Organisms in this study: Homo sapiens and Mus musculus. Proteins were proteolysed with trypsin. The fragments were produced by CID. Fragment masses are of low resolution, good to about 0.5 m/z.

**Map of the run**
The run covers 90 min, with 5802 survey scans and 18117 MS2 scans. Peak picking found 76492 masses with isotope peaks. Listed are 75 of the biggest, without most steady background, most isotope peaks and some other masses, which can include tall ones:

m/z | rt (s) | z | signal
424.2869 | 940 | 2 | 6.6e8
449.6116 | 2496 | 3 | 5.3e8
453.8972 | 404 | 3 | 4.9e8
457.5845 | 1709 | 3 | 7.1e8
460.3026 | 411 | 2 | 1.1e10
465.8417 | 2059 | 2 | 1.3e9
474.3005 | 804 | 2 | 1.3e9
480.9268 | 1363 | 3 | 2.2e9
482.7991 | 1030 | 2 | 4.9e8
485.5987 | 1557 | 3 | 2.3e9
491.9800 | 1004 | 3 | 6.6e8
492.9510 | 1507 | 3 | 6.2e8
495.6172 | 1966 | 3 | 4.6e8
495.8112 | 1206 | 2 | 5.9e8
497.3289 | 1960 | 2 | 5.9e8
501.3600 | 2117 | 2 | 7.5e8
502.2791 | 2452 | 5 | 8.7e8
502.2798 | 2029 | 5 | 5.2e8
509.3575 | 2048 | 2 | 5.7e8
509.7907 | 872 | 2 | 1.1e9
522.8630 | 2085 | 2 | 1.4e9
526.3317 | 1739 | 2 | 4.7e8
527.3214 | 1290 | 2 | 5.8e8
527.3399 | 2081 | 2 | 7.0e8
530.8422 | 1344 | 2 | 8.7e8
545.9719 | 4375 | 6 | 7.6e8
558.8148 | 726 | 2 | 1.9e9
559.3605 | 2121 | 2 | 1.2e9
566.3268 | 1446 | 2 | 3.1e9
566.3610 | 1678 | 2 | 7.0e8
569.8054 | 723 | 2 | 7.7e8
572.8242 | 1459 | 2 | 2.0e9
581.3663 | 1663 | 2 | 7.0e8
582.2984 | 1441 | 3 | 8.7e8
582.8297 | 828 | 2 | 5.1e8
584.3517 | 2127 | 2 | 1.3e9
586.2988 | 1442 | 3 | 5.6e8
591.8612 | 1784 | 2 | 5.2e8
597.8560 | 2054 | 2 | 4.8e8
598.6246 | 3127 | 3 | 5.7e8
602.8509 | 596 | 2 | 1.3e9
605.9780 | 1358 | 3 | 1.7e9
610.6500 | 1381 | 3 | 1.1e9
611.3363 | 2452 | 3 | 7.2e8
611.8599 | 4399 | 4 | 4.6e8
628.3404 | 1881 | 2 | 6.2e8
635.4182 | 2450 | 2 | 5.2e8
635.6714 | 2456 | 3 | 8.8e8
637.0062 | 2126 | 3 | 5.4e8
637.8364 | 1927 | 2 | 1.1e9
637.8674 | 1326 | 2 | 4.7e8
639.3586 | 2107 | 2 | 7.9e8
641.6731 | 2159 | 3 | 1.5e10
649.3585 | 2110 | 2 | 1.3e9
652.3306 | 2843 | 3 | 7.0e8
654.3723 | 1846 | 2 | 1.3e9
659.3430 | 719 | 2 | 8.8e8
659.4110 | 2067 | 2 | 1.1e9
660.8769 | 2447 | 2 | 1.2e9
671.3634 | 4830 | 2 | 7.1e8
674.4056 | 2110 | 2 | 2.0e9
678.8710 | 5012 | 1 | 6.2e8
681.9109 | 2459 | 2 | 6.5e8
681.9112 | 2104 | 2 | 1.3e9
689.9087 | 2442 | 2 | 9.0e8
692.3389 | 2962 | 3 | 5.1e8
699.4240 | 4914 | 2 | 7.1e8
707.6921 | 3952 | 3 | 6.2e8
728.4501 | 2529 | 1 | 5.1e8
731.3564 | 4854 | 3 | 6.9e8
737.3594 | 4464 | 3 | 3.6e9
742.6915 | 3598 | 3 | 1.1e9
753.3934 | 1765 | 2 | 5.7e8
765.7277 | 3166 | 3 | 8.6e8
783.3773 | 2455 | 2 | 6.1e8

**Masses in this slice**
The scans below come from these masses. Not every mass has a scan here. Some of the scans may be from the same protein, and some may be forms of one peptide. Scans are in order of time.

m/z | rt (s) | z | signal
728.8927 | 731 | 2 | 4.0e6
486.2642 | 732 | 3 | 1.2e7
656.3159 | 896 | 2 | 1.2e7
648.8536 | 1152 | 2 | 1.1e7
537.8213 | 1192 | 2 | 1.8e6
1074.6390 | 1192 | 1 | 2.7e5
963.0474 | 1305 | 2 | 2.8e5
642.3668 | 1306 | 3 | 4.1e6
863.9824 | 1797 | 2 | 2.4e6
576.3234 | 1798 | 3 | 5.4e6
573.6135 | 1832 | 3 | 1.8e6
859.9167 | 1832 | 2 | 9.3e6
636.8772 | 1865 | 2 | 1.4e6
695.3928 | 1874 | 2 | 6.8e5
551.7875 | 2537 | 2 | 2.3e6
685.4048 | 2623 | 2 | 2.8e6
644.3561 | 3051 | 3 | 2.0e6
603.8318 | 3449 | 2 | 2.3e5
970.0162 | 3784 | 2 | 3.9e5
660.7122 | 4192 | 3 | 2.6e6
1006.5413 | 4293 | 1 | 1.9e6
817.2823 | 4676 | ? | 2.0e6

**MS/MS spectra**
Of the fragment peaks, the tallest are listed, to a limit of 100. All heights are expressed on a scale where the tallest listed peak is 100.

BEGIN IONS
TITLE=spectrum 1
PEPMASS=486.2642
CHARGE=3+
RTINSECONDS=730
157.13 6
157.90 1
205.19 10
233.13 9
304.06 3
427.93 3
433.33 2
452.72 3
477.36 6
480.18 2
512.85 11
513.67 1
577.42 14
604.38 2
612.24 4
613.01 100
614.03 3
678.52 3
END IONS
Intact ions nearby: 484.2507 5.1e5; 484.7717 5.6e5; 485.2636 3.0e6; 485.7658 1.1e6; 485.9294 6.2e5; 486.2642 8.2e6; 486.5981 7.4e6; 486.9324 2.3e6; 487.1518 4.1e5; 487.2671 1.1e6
Proposed sequence: TMAEAVQNHVK(+229.16) - very high
Marked peaks:
- y9^2+, 613.01
- y8^2+, 577.42
- y7^2+, 512.85
- a2, 205.19
- b2, 233.13
- y6^2+, 477.36
- y3, 612.24
- y5^2+, 427.93
- y10^2+, 678.52
- b3, 304.06
- y10^3+, 452.72
- b4, 433.33

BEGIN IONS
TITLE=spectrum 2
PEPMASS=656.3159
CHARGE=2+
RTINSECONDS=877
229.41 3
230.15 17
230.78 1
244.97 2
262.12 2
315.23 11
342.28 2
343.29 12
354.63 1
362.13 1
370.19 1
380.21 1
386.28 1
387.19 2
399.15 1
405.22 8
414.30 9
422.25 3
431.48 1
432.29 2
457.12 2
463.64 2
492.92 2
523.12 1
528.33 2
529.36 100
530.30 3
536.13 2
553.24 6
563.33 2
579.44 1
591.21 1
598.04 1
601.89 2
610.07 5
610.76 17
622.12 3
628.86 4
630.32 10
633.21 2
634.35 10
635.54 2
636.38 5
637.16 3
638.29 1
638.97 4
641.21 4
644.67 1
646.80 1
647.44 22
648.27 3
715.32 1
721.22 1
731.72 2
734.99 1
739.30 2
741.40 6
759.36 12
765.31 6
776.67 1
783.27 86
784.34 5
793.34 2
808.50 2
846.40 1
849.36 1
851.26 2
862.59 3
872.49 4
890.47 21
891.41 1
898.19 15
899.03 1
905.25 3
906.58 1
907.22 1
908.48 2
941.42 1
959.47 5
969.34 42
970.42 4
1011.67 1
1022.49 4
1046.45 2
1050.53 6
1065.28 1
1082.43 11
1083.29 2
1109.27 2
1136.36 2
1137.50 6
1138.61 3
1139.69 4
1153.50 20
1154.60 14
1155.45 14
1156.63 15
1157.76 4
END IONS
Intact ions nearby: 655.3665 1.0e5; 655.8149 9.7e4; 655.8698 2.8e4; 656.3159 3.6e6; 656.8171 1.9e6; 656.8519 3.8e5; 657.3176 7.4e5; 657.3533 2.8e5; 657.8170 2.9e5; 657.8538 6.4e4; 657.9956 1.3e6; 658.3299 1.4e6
Proposed sequence: (+229.16)-IADETMC(+57.02)SR - very high
Marked peaks:
- b3, 529.36
- y6, 783.27
- y8, 969.34
- precursor-H2O^2+, 647.44
- b6, 890.47
- y7, 898.19
- b1, 343.29
- b5, 759.36
- a1, 315.23
- b2, 414.30
- y3-NH3, 405.22
- b7, 1050.53
- b8, 1137.50
- y6-H2O, 765.31
- y4, 553.24
- b5-H2O, 741.40
- y5-H2O, 636.38
- y6 isotope, 784.34
- y8 isotope, 970.42
- b6-H2O, 872.49
- a7, 1022.49
- y3, 422.25
- b8 isotope, 1138.61
- b3 isotope, 530.30
- y7 isotope, 899.03
- b6 isotope, 891.41

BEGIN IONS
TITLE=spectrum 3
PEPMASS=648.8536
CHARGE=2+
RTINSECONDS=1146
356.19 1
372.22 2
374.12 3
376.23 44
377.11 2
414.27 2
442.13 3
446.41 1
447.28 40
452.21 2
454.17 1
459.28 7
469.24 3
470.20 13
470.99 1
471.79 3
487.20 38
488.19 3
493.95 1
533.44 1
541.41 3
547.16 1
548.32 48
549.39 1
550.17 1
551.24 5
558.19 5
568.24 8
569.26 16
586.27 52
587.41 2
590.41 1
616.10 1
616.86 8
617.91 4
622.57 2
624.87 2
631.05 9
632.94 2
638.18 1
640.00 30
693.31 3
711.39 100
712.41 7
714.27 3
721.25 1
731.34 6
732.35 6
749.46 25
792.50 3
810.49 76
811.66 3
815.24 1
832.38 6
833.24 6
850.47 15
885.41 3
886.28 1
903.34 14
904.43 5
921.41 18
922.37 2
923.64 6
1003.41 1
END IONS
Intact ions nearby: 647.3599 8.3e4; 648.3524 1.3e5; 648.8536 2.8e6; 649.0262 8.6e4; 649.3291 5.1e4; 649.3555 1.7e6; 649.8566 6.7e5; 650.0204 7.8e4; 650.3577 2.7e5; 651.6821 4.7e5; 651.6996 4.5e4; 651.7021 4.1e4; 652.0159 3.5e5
Proposed sequence: DGSNIVYTAK(+229.16) - very high
Marked peaks:
- y4, 711.39
- y5, 810.49
- b6, 586.27
- y3, 548.32
- y1, 376.23
- y2, 447.28
- b5, 487.20
- precursor-H2O^2+, 640.00
- b7, 749.46
- b9, 921.41
- b6-NH3, 569.26
- b8, 850.47
- b9-H2O, 903.34
- b5-NH3, 470.20
- b6-H2O, 568.24
- y4 isotope, 712.41
- b8-H2O, 832.38
- b7-NH3, 732.35
- b7-H2O, 731.34
- y6, 923.64
- b4, 374.12
- b5-H2O, 469.24
- y5-H2O, 792.50
- b5 isotope, 488.19
- y5 isotope, 811.66
- y4-H2O, 693.31
- b6 isotope, 587.41
- y1 isotope, 377.11
- b9 isotope, 922.37
- y3 isotope, 549.39

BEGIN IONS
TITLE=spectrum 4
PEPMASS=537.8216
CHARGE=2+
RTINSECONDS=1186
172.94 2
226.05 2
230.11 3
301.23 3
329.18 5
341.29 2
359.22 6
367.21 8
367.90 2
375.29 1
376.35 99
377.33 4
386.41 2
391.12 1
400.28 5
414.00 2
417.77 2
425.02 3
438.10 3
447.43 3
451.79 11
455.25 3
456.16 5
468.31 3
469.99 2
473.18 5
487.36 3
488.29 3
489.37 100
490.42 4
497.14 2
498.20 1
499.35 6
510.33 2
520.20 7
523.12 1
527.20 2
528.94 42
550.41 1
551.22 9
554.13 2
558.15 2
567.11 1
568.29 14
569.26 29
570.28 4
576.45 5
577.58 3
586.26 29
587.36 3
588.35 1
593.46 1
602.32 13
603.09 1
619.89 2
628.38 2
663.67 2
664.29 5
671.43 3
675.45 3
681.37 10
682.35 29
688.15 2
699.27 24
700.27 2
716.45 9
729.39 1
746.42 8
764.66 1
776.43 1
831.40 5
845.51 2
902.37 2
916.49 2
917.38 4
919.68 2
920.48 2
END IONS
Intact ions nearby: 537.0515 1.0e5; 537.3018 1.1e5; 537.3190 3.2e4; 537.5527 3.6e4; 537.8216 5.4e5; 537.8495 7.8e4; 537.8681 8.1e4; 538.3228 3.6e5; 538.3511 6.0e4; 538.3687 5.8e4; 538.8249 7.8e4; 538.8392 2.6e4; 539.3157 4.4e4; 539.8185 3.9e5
Proposed sequence: ATADNLIK(+229.16) - very high
Marked peaks:
- y2, 489.37
- y1, 376.35
- precursor-H2O^2+, 528.94
- b6-NH3, 569.26
- b7-NH3, 682.35
- b6, 586.26
- b7, 699.27
- b6-H2O, 568.29
- y3, 602.32
- y6^2+, 451.79
- b7-H2O, 681.37
- y4, 716.45
- b5-NH3, 456.16
- y5, 831.40
- b5, 473.18
- b6-NH3 isotope, 570.28
- y2 isotope, 490.42
- y1 isotope, 377.33
- b5-H2O, 455.25
- b6 isotope, 587.36
- b7 isotope, 700.27
- b3-H2O, 226.05

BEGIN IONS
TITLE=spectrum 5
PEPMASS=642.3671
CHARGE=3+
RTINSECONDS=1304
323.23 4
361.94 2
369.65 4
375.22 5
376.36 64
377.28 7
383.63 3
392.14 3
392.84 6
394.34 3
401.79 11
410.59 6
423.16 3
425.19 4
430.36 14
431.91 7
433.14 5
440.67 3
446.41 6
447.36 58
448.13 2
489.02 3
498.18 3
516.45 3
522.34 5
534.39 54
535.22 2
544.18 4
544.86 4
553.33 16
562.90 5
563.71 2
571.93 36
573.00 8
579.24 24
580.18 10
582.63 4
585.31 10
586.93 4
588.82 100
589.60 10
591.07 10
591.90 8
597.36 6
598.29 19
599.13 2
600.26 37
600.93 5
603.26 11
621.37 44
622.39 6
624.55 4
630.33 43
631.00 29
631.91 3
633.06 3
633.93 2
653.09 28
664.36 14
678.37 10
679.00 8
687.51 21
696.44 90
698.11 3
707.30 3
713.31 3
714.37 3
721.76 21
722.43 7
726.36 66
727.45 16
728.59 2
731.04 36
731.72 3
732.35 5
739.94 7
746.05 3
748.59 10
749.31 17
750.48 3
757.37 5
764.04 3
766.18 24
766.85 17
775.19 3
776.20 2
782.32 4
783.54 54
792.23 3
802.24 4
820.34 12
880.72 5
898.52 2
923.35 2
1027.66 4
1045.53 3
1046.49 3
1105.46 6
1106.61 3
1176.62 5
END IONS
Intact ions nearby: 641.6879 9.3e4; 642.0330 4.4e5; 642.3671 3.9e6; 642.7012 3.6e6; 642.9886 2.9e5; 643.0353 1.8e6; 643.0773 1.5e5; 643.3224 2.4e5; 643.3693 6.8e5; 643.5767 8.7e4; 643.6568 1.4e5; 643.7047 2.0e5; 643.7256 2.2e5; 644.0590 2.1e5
Proposed sequence: (+229.16)-LSPAQGPPQAQSSAK(+229.16) - very high
Marked peaks:
- b10^2+, 588.82
- b12^2+, 696.44
- b5, 726.36
- y1, 376.36
- y2, 447.36
- b6, 783.54
- y3, 534.39
- y4, 621.37
- y10^2+, 600.26
- b13-H2O^2+, 731.04
- y9^2+, 571.93
- b11^2+, 653.09
- b12-H2O^2+, 687.51
- b4, 598.29
- b9^2+, 553.33
- b5 isotope, 727.45
- b2, 430.36
- y11^2+, 664.36
- y13^2+, 748.59
- y1 isotope, 377.28
- y4 isotope, 622.39
- b10, 1176.62
- y8, 1045.53
- b4 isotope, 599.13
- y3 isotope, 535.22

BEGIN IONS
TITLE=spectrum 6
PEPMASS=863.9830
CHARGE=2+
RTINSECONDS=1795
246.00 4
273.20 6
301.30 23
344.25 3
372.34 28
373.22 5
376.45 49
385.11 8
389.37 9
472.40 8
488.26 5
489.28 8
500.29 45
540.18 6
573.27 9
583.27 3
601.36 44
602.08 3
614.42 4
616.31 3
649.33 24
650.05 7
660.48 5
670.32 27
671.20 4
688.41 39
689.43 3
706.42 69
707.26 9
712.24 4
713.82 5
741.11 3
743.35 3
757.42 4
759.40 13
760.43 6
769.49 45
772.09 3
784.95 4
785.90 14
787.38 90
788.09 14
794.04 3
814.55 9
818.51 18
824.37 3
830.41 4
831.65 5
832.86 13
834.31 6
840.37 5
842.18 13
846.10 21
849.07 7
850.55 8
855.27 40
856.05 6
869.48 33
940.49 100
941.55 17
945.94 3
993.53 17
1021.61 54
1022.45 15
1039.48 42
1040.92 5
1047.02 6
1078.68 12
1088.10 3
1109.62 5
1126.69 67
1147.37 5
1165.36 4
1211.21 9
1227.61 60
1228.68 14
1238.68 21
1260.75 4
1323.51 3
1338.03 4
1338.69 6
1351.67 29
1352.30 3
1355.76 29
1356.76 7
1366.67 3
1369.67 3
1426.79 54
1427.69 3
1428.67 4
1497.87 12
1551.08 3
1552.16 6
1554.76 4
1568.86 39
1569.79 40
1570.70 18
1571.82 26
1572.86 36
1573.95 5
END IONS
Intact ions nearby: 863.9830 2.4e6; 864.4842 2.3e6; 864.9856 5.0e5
Proposed sequence: (+229.16)-AAQTSVAYGC(+57.02)IK(+229.16) - very high
Marked peaks:
- y6, 940.49
- b6, 787.38
- y4, 706.42
- y8, 1126.69
- y9, 1227.61
- b8, 1021.61
- y11, 1426.79
- y1, 376.45
- b3, 500.29
- b6-H2O, 769.49
- b4, 601.36
- y7, 1039.48
- precursor-H2O^2+, 855.27
- b5, 688.41
- y5, 869.48
- b11, 1351.67
- y10, 1355.76
- b2, 372.34
- b5-H2O, 670.32
- y3, 649.33
- b1, 301.30
- b10, 1238.68
- y6 isotope, 941.55
- a8, 993.53
- b8 isotope, 1022.45
- y9 isotope, 1228.68
- b9, 1078.68
- y4 isotope, 707.26
- a4, 573.27
- y2, 489.28
- y10 isotope, 1356.76
- y10-NH3, 1338.69
- a1, 273.20
- y8-NH3, 1109.62
- a5, 660.48
- b2 isotope, 373.22
- b5-H2O isotope, 671.20
- y9^2+, 614.42
- b4-H2O, 583.27
- a2, 344.25
- y11 isotope, 1427.69

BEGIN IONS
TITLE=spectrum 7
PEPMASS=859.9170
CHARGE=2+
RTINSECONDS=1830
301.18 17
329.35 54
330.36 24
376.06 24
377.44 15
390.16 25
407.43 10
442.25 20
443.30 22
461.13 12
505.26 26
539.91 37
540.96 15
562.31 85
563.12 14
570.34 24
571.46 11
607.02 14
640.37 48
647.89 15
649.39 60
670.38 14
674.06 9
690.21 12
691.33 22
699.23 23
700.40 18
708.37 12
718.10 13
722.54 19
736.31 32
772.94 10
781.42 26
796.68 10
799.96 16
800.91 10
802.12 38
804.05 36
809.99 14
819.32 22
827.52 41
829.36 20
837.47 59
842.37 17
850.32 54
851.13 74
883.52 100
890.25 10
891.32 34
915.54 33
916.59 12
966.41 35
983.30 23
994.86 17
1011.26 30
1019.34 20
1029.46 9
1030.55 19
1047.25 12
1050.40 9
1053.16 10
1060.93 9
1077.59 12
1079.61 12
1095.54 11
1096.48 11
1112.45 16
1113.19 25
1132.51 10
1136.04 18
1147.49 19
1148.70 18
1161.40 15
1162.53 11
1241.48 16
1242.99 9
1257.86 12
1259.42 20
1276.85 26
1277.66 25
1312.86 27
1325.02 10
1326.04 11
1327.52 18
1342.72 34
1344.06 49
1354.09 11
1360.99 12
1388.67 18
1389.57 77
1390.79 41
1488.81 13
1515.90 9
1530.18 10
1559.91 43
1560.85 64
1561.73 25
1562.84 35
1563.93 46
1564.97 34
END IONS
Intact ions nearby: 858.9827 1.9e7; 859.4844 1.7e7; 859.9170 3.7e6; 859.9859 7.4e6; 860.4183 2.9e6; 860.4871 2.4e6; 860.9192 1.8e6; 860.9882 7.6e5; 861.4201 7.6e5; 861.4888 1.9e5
Proposed sequence: QFMAETQFSSGEK(+229.16) - very high
Marked peaks:
- y6, 883.52
- y3, 562.31
- precursor-H2O^2+, 851.13
- y4, 649.39
- y5, 736.31
- y7, 1011.26
- y10, 1312.86
- y2, 505.26
- b3-NH3, 390.16
- b8, 983.30
- b6-NH3, 691.33
- b7-NH3, 819.32
- y6^2+, 442.25
- y11^2+, 722.54
- y9, 1241.48
- y8, 1112.45
- y3 isotope, 563.12
- b6-H2O, 690.21
- b6, 708.37
- b4-NH3, 461.13
- y8-NH3, 1095.54

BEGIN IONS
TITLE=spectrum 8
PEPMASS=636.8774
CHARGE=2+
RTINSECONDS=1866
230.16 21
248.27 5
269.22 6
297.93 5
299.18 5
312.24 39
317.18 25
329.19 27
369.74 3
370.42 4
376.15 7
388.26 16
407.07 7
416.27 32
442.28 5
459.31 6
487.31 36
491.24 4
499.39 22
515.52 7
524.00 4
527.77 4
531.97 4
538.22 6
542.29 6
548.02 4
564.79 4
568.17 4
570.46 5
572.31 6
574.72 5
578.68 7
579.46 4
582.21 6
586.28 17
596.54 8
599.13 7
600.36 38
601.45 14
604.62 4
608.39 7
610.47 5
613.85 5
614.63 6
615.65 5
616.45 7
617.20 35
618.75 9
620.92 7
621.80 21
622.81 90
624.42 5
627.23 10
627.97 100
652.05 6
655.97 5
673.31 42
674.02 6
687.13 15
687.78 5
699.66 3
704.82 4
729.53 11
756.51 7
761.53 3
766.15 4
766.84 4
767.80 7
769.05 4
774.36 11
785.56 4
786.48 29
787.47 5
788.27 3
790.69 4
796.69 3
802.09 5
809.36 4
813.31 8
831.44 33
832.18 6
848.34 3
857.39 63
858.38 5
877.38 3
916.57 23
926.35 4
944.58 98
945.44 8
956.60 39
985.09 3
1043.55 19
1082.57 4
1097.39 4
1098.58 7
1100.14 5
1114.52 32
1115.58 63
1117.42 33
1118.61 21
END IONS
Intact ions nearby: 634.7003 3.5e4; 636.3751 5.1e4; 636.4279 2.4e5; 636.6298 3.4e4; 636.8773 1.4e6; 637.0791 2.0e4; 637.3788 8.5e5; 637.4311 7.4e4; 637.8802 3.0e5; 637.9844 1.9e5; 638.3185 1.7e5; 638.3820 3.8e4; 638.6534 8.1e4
Proposed sequence: (+229.16)-SVALSSGLPGR - very high
Marked peaks:
- precursor-H2O^2+, 627.97
- b8, 944.58
- y9, 857.39
- y7, 673.31
- y10, 956.60
- b4, 600.36
- b3, 487.31
- b7, 831.44
- b2, 416.27
- y8, 786.48
- y3, 329.19
- b1, 317.18
- a8, 916.57
- y5, 499.39
- y6, 586.28
- a2, 388.26
- b4 isotope, 601.45
- b6, 774.36
- b8 isotope, 945.44
- b10, 1098.58
- b6-H2O, 756.51
- a4, 572.31
- a3, 459.31
- y8 isotope, 787.47
- y9 isotope, 858.38
- y4, 442.28

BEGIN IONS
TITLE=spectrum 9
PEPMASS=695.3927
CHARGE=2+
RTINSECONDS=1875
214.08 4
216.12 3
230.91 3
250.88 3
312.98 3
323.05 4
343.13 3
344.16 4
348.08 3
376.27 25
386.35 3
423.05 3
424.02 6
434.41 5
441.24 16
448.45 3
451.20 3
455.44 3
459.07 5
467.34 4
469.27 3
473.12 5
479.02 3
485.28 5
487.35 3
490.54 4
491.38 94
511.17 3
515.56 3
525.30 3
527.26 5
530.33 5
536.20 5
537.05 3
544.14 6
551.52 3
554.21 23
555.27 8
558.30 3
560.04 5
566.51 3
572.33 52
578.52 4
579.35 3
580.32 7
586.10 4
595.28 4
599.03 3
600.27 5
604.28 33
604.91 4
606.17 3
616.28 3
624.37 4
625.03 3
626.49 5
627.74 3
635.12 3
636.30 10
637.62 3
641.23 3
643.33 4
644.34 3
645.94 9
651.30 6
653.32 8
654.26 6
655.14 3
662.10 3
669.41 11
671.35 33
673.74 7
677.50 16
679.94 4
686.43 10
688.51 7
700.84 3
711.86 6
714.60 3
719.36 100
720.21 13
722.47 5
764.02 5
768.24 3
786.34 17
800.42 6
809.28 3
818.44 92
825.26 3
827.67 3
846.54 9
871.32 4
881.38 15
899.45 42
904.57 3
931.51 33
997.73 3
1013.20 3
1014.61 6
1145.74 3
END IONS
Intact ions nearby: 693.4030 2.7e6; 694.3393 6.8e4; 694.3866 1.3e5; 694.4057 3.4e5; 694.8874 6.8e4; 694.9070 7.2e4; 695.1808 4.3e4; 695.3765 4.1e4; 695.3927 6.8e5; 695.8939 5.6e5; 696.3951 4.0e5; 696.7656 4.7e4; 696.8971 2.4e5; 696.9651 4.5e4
Proposed sequence: VSGSQIVDIDK(+229.16) - very high
Marked peaks:
- y4, 719.36
- y2, 491.38
- y5, 818.44
- b6, 572.33
- b9, 899.45
- b7, 671.35
- y6, 931.51
- y3, 604.28
- y1, 376.27
- b6-H2O, 554.21
- b8, 786.34
- b5-H2O, 441.24
- b9-H2O, 881.38
- y4 isotope, 720.21
- precursor-H2O^2+, 686.43
- y10^2+, 645.94
- b7-H2O, 653.32
- y5-H2O, 800.42
- a3, 216.12

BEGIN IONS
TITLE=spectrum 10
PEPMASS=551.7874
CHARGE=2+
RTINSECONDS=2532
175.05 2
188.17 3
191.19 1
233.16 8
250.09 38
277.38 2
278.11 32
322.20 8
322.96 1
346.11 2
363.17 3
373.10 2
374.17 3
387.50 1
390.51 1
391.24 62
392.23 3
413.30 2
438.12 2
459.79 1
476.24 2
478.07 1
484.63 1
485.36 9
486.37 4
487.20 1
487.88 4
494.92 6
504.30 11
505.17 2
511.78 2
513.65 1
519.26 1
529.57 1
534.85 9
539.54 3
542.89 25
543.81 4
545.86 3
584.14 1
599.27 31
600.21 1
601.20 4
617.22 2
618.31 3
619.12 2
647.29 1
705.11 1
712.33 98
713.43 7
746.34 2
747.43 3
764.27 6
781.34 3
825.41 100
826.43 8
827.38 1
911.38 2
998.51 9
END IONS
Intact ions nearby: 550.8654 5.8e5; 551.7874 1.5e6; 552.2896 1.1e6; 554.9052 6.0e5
Proposed sequence: NYILNYFR - very high
Marked peaks:
- y6, 825.41
- y5, 712.33
- b3, 391.24
- a2, 250.09
- b2, 278.11
- y4, 599.27
- precursor-H2O^2+, 542.89
- b4, 504.30
- y3, 485.36
- y6 isotope, 826.43
- y2, 322.20
- y5 isotope, 713.43
- b6-NH3, 764.27
- y7^2+, 494.92
- b5-NH3, 601.20
- b5, 618.31
- b3 isotope, 392.23
- a3, 363.17
- b3-NH3, 374.17
- b6, 781.34
- b7-NH3, 911.38
- b4 isotope, 505.17

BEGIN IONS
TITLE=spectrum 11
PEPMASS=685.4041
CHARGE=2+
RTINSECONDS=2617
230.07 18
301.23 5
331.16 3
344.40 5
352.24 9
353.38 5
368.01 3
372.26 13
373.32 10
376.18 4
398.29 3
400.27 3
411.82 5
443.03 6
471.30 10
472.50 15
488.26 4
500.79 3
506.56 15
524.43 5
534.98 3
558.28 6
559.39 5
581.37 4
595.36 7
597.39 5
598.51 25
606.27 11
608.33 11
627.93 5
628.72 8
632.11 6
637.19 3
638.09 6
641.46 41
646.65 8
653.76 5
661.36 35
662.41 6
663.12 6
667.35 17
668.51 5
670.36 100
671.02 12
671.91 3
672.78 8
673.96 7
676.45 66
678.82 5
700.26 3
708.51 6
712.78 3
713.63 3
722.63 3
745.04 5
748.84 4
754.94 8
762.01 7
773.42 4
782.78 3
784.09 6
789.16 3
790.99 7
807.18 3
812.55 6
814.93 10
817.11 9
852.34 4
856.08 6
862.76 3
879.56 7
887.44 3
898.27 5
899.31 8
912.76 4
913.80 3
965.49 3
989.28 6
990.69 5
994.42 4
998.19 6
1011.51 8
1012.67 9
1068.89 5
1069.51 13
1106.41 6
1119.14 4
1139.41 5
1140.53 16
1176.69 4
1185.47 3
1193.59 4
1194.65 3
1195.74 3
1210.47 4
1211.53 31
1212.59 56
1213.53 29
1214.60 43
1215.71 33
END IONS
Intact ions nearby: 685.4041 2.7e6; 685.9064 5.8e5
Proposed sequence: no confident match

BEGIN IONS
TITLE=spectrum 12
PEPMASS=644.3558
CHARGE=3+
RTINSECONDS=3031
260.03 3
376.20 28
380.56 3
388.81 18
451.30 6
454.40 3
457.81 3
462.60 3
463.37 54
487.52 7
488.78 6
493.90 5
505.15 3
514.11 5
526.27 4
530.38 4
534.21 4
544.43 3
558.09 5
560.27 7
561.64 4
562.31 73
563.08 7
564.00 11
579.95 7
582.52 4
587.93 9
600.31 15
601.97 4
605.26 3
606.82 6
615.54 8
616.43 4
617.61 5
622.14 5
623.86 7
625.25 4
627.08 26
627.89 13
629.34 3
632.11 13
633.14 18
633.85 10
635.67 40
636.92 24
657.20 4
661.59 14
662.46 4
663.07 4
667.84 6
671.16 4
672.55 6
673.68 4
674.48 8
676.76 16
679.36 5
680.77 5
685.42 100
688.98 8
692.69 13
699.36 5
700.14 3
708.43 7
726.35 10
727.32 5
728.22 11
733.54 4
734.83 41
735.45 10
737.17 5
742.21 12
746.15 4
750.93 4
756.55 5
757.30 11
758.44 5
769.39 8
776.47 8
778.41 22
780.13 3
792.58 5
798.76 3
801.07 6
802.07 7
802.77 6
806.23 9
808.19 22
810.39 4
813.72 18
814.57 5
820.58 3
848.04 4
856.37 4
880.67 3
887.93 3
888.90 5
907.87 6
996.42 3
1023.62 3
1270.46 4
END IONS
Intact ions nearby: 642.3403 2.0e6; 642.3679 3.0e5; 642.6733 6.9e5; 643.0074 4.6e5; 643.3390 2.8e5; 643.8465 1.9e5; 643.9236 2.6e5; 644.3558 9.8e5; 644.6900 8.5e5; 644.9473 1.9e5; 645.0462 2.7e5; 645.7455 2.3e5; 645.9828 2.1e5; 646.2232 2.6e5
Proposed sequence: WTNQLNSLNQAVVSK(+229.16) - very high
Marked peaks:
- b12^2+, 685.42
- y3, 562.31
- y2, 463.37
- b13^2+, 734.83
- b11^2+, 635.67
- y1, 376.20
- b14^2+, 778.41
- b12-H2O^2+ or b12-NH3^2+, 676.76
- b10^2+, 600.31
- y4, 661.59
- b6, 757.30
- b13-H2O^2+ or b13-NH3^2+, 726.35
- y9^2+, 587.93
- b14-H2O^2+, 769.39
- b6 isotope, 758.44
- y4 isotope, 662.46
- b5-H2O, 625.25

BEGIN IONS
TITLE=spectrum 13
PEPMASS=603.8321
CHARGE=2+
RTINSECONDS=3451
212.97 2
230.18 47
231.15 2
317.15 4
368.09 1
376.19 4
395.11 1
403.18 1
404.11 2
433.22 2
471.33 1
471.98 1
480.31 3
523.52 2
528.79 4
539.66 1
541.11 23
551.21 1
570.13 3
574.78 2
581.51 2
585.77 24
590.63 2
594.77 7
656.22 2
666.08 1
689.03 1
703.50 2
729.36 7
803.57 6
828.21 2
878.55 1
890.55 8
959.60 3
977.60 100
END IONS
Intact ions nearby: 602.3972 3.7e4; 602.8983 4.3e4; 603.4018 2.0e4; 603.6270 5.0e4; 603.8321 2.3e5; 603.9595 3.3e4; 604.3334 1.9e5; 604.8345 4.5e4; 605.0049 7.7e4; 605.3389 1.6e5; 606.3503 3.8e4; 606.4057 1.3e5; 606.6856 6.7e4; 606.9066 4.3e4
Proposed sequence: (+229.16)-VIVDFSSPN - very high
Marked peaks:
- b7, 977.60
- y2, 230.18
- b3, 541.11
- b6, 890.55
- precursor-H2O^2+, 594.77
- b5, 803.57
- y3, 317.15
- b7-H2O, 959.60
- b4, 656.22
- y4, 404.11
- y2-NH3, 212.97

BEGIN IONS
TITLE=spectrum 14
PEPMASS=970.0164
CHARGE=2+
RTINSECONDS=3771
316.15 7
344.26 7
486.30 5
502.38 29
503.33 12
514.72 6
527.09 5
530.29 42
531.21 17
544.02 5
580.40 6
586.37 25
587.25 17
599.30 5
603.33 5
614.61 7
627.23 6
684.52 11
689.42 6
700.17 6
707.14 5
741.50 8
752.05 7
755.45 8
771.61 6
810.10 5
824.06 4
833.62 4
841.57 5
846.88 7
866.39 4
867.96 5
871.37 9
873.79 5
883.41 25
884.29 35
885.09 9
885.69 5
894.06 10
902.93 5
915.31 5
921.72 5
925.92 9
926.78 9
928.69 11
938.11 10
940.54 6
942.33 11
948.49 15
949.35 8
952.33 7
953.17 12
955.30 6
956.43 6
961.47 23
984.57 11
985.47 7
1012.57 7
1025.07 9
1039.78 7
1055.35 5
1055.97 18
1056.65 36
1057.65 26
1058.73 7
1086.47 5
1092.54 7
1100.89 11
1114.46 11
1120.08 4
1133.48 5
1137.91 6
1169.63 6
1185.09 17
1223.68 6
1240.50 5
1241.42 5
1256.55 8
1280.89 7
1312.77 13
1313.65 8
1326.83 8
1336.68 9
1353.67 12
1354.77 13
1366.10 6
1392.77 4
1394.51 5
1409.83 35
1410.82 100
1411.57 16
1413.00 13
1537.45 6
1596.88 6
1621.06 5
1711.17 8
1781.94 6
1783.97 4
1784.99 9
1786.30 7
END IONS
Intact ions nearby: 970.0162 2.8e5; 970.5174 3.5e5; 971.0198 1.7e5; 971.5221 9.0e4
Proposed sequence: (+229.16)-GGWPGAEATPSLPLGGSR - very high
Marked peaks:
- b3, 530.29
- b9, 1056.65
- b7, 884.29
- y15, 1409.83
- a3, 502.38
- b9 isotope, 1057.65
- y9, 883.41
- y6, 586.37
- b3 isotope, 531.21
- y14, 1312.77
- b12, 1353.67
- y10, 984.57
- b5, 684.52
- y14 isotope, 1313.65
- b6, 755.45
- y10 isotope, 985.47
- b2, 344.26
- a2, 316.15
- b4, 627.23
- b11, 1240.50
- b15, 1621.06
- a4, 599.30
- y15-NH3, 1392.77

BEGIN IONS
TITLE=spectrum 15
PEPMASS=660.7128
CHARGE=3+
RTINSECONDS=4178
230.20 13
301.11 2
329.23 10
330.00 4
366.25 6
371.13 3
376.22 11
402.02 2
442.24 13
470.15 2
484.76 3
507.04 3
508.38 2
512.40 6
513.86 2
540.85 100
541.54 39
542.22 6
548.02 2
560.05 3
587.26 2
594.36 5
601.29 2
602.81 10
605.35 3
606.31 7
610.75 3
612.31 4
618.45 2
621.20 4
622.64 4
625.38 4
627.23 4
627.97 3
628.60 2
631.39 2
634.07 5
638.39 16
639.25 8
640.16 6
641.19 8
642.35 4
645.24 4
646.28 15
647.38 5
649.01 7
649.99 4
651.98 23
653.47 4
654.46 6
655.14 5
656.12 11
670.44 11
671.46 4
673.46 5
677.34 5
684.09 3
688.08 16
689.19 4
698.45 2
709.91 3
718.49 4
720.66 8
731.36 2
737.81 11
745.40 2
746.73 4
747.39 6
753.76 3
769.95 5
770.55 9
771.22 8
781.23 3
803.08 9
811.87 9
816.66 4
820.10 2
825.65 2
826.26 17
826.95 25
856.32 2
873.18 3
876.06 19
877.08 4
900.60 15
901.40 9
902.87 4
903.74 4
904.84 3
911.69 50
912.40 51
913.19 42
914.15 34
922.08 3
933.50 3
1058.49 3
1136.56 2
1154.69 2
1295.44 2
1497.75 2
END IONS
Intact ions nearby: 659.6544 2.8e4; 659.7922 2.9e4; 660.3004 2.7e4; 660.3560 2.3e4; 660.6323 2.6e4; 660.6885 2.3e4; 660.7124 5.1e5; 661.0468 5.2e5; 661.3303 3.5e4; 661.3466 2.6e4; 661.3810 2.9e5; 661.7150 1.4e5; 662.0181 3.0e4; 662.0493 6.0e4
Proposed sequence: none found

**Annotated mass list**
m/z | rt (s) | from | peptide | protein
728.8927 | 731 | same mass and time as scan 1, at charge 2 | TMAEAVQNHVK(+229.16) | Txnrd2
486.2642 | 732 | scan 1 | TMAEAVQNHVK(+229.16) | Txnrd2
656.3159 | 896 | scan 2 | (+229.16)-IADETMC(+57.02)SR | Pla2g4c
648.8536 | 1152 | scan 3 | DGSNIVYTAK(+229.16) | Dnajb4
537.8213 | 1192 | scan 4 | ATADNLIK(+229.16) | Eci1
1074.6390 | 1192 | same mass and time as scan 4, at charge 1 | ATADNLIK(+229.16) | Eci1
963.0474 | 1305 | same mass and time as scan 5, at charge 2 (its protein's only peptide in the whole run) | (+229.16)-LSPAQGPPQAQSSAK(+229.16) | Wdr91 (rests on one peptide)
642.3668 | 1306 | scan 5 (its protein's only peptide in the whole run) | (+229.16)-LSPAQGPPQAQSSAK(+229.16) | Wdr91 (rests on one peptide)
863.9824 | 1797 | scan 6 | (+229.16)-AAQTSVAYGC(+57.02)IK(+229.16) | Rars1
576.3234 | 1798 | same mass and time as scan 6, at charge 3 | (+229.16)-AAQTSVAYGC(+57.02)IK(+229.16) | Rars1
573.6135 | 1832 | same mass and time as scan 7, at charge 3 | QFMAETQFSSGEK(+229.16) | Caprin1
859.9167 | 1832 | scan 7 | QFMAETQFSSGEK(+229.16) | Caprin1
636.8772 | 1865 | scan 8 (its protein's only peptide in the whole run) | (+229.16)-SVALSSGLPGR | Gcc1 (rests on one peptide)
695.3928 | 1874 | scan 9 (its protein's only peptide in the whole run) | VSGSQIVDIDK(+229.16) | Gabarapl2 (rests on one peptide)
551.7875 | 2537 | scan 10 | NYILNYFR | Pla2g4c
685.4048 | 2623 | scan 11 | not assigned | -
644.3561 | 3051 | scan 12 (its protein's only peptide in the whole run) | WTNQLNSLNQAVVSK(+229.16) | Cops2 (rests on one peptide)
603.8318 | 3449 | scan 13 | (+229.16)-VIVDFSSPN | Rars1
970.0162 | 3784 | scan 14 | (+229.16)-GGWPGAEATPSLPLGGSR | Btf3
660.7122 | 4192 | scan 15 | not assigned | -
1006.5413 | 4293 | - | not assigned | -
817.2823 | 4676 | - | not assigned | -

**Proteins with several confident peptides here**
- Scans 2 and 10: 2 peptides of Cytosolic phospholipase A2 gamma (Pla2g4c, Q64GA5). These scans cover residues 252-259 and 402-410 of its 597 residues.
- Scans 6 and 13: 2 peptides of Arginine--tRNA ligase, cytoplasmic (Rars1, Q9D0I9). These scans cover residues 194-202 and 493-504 of its 660 residues.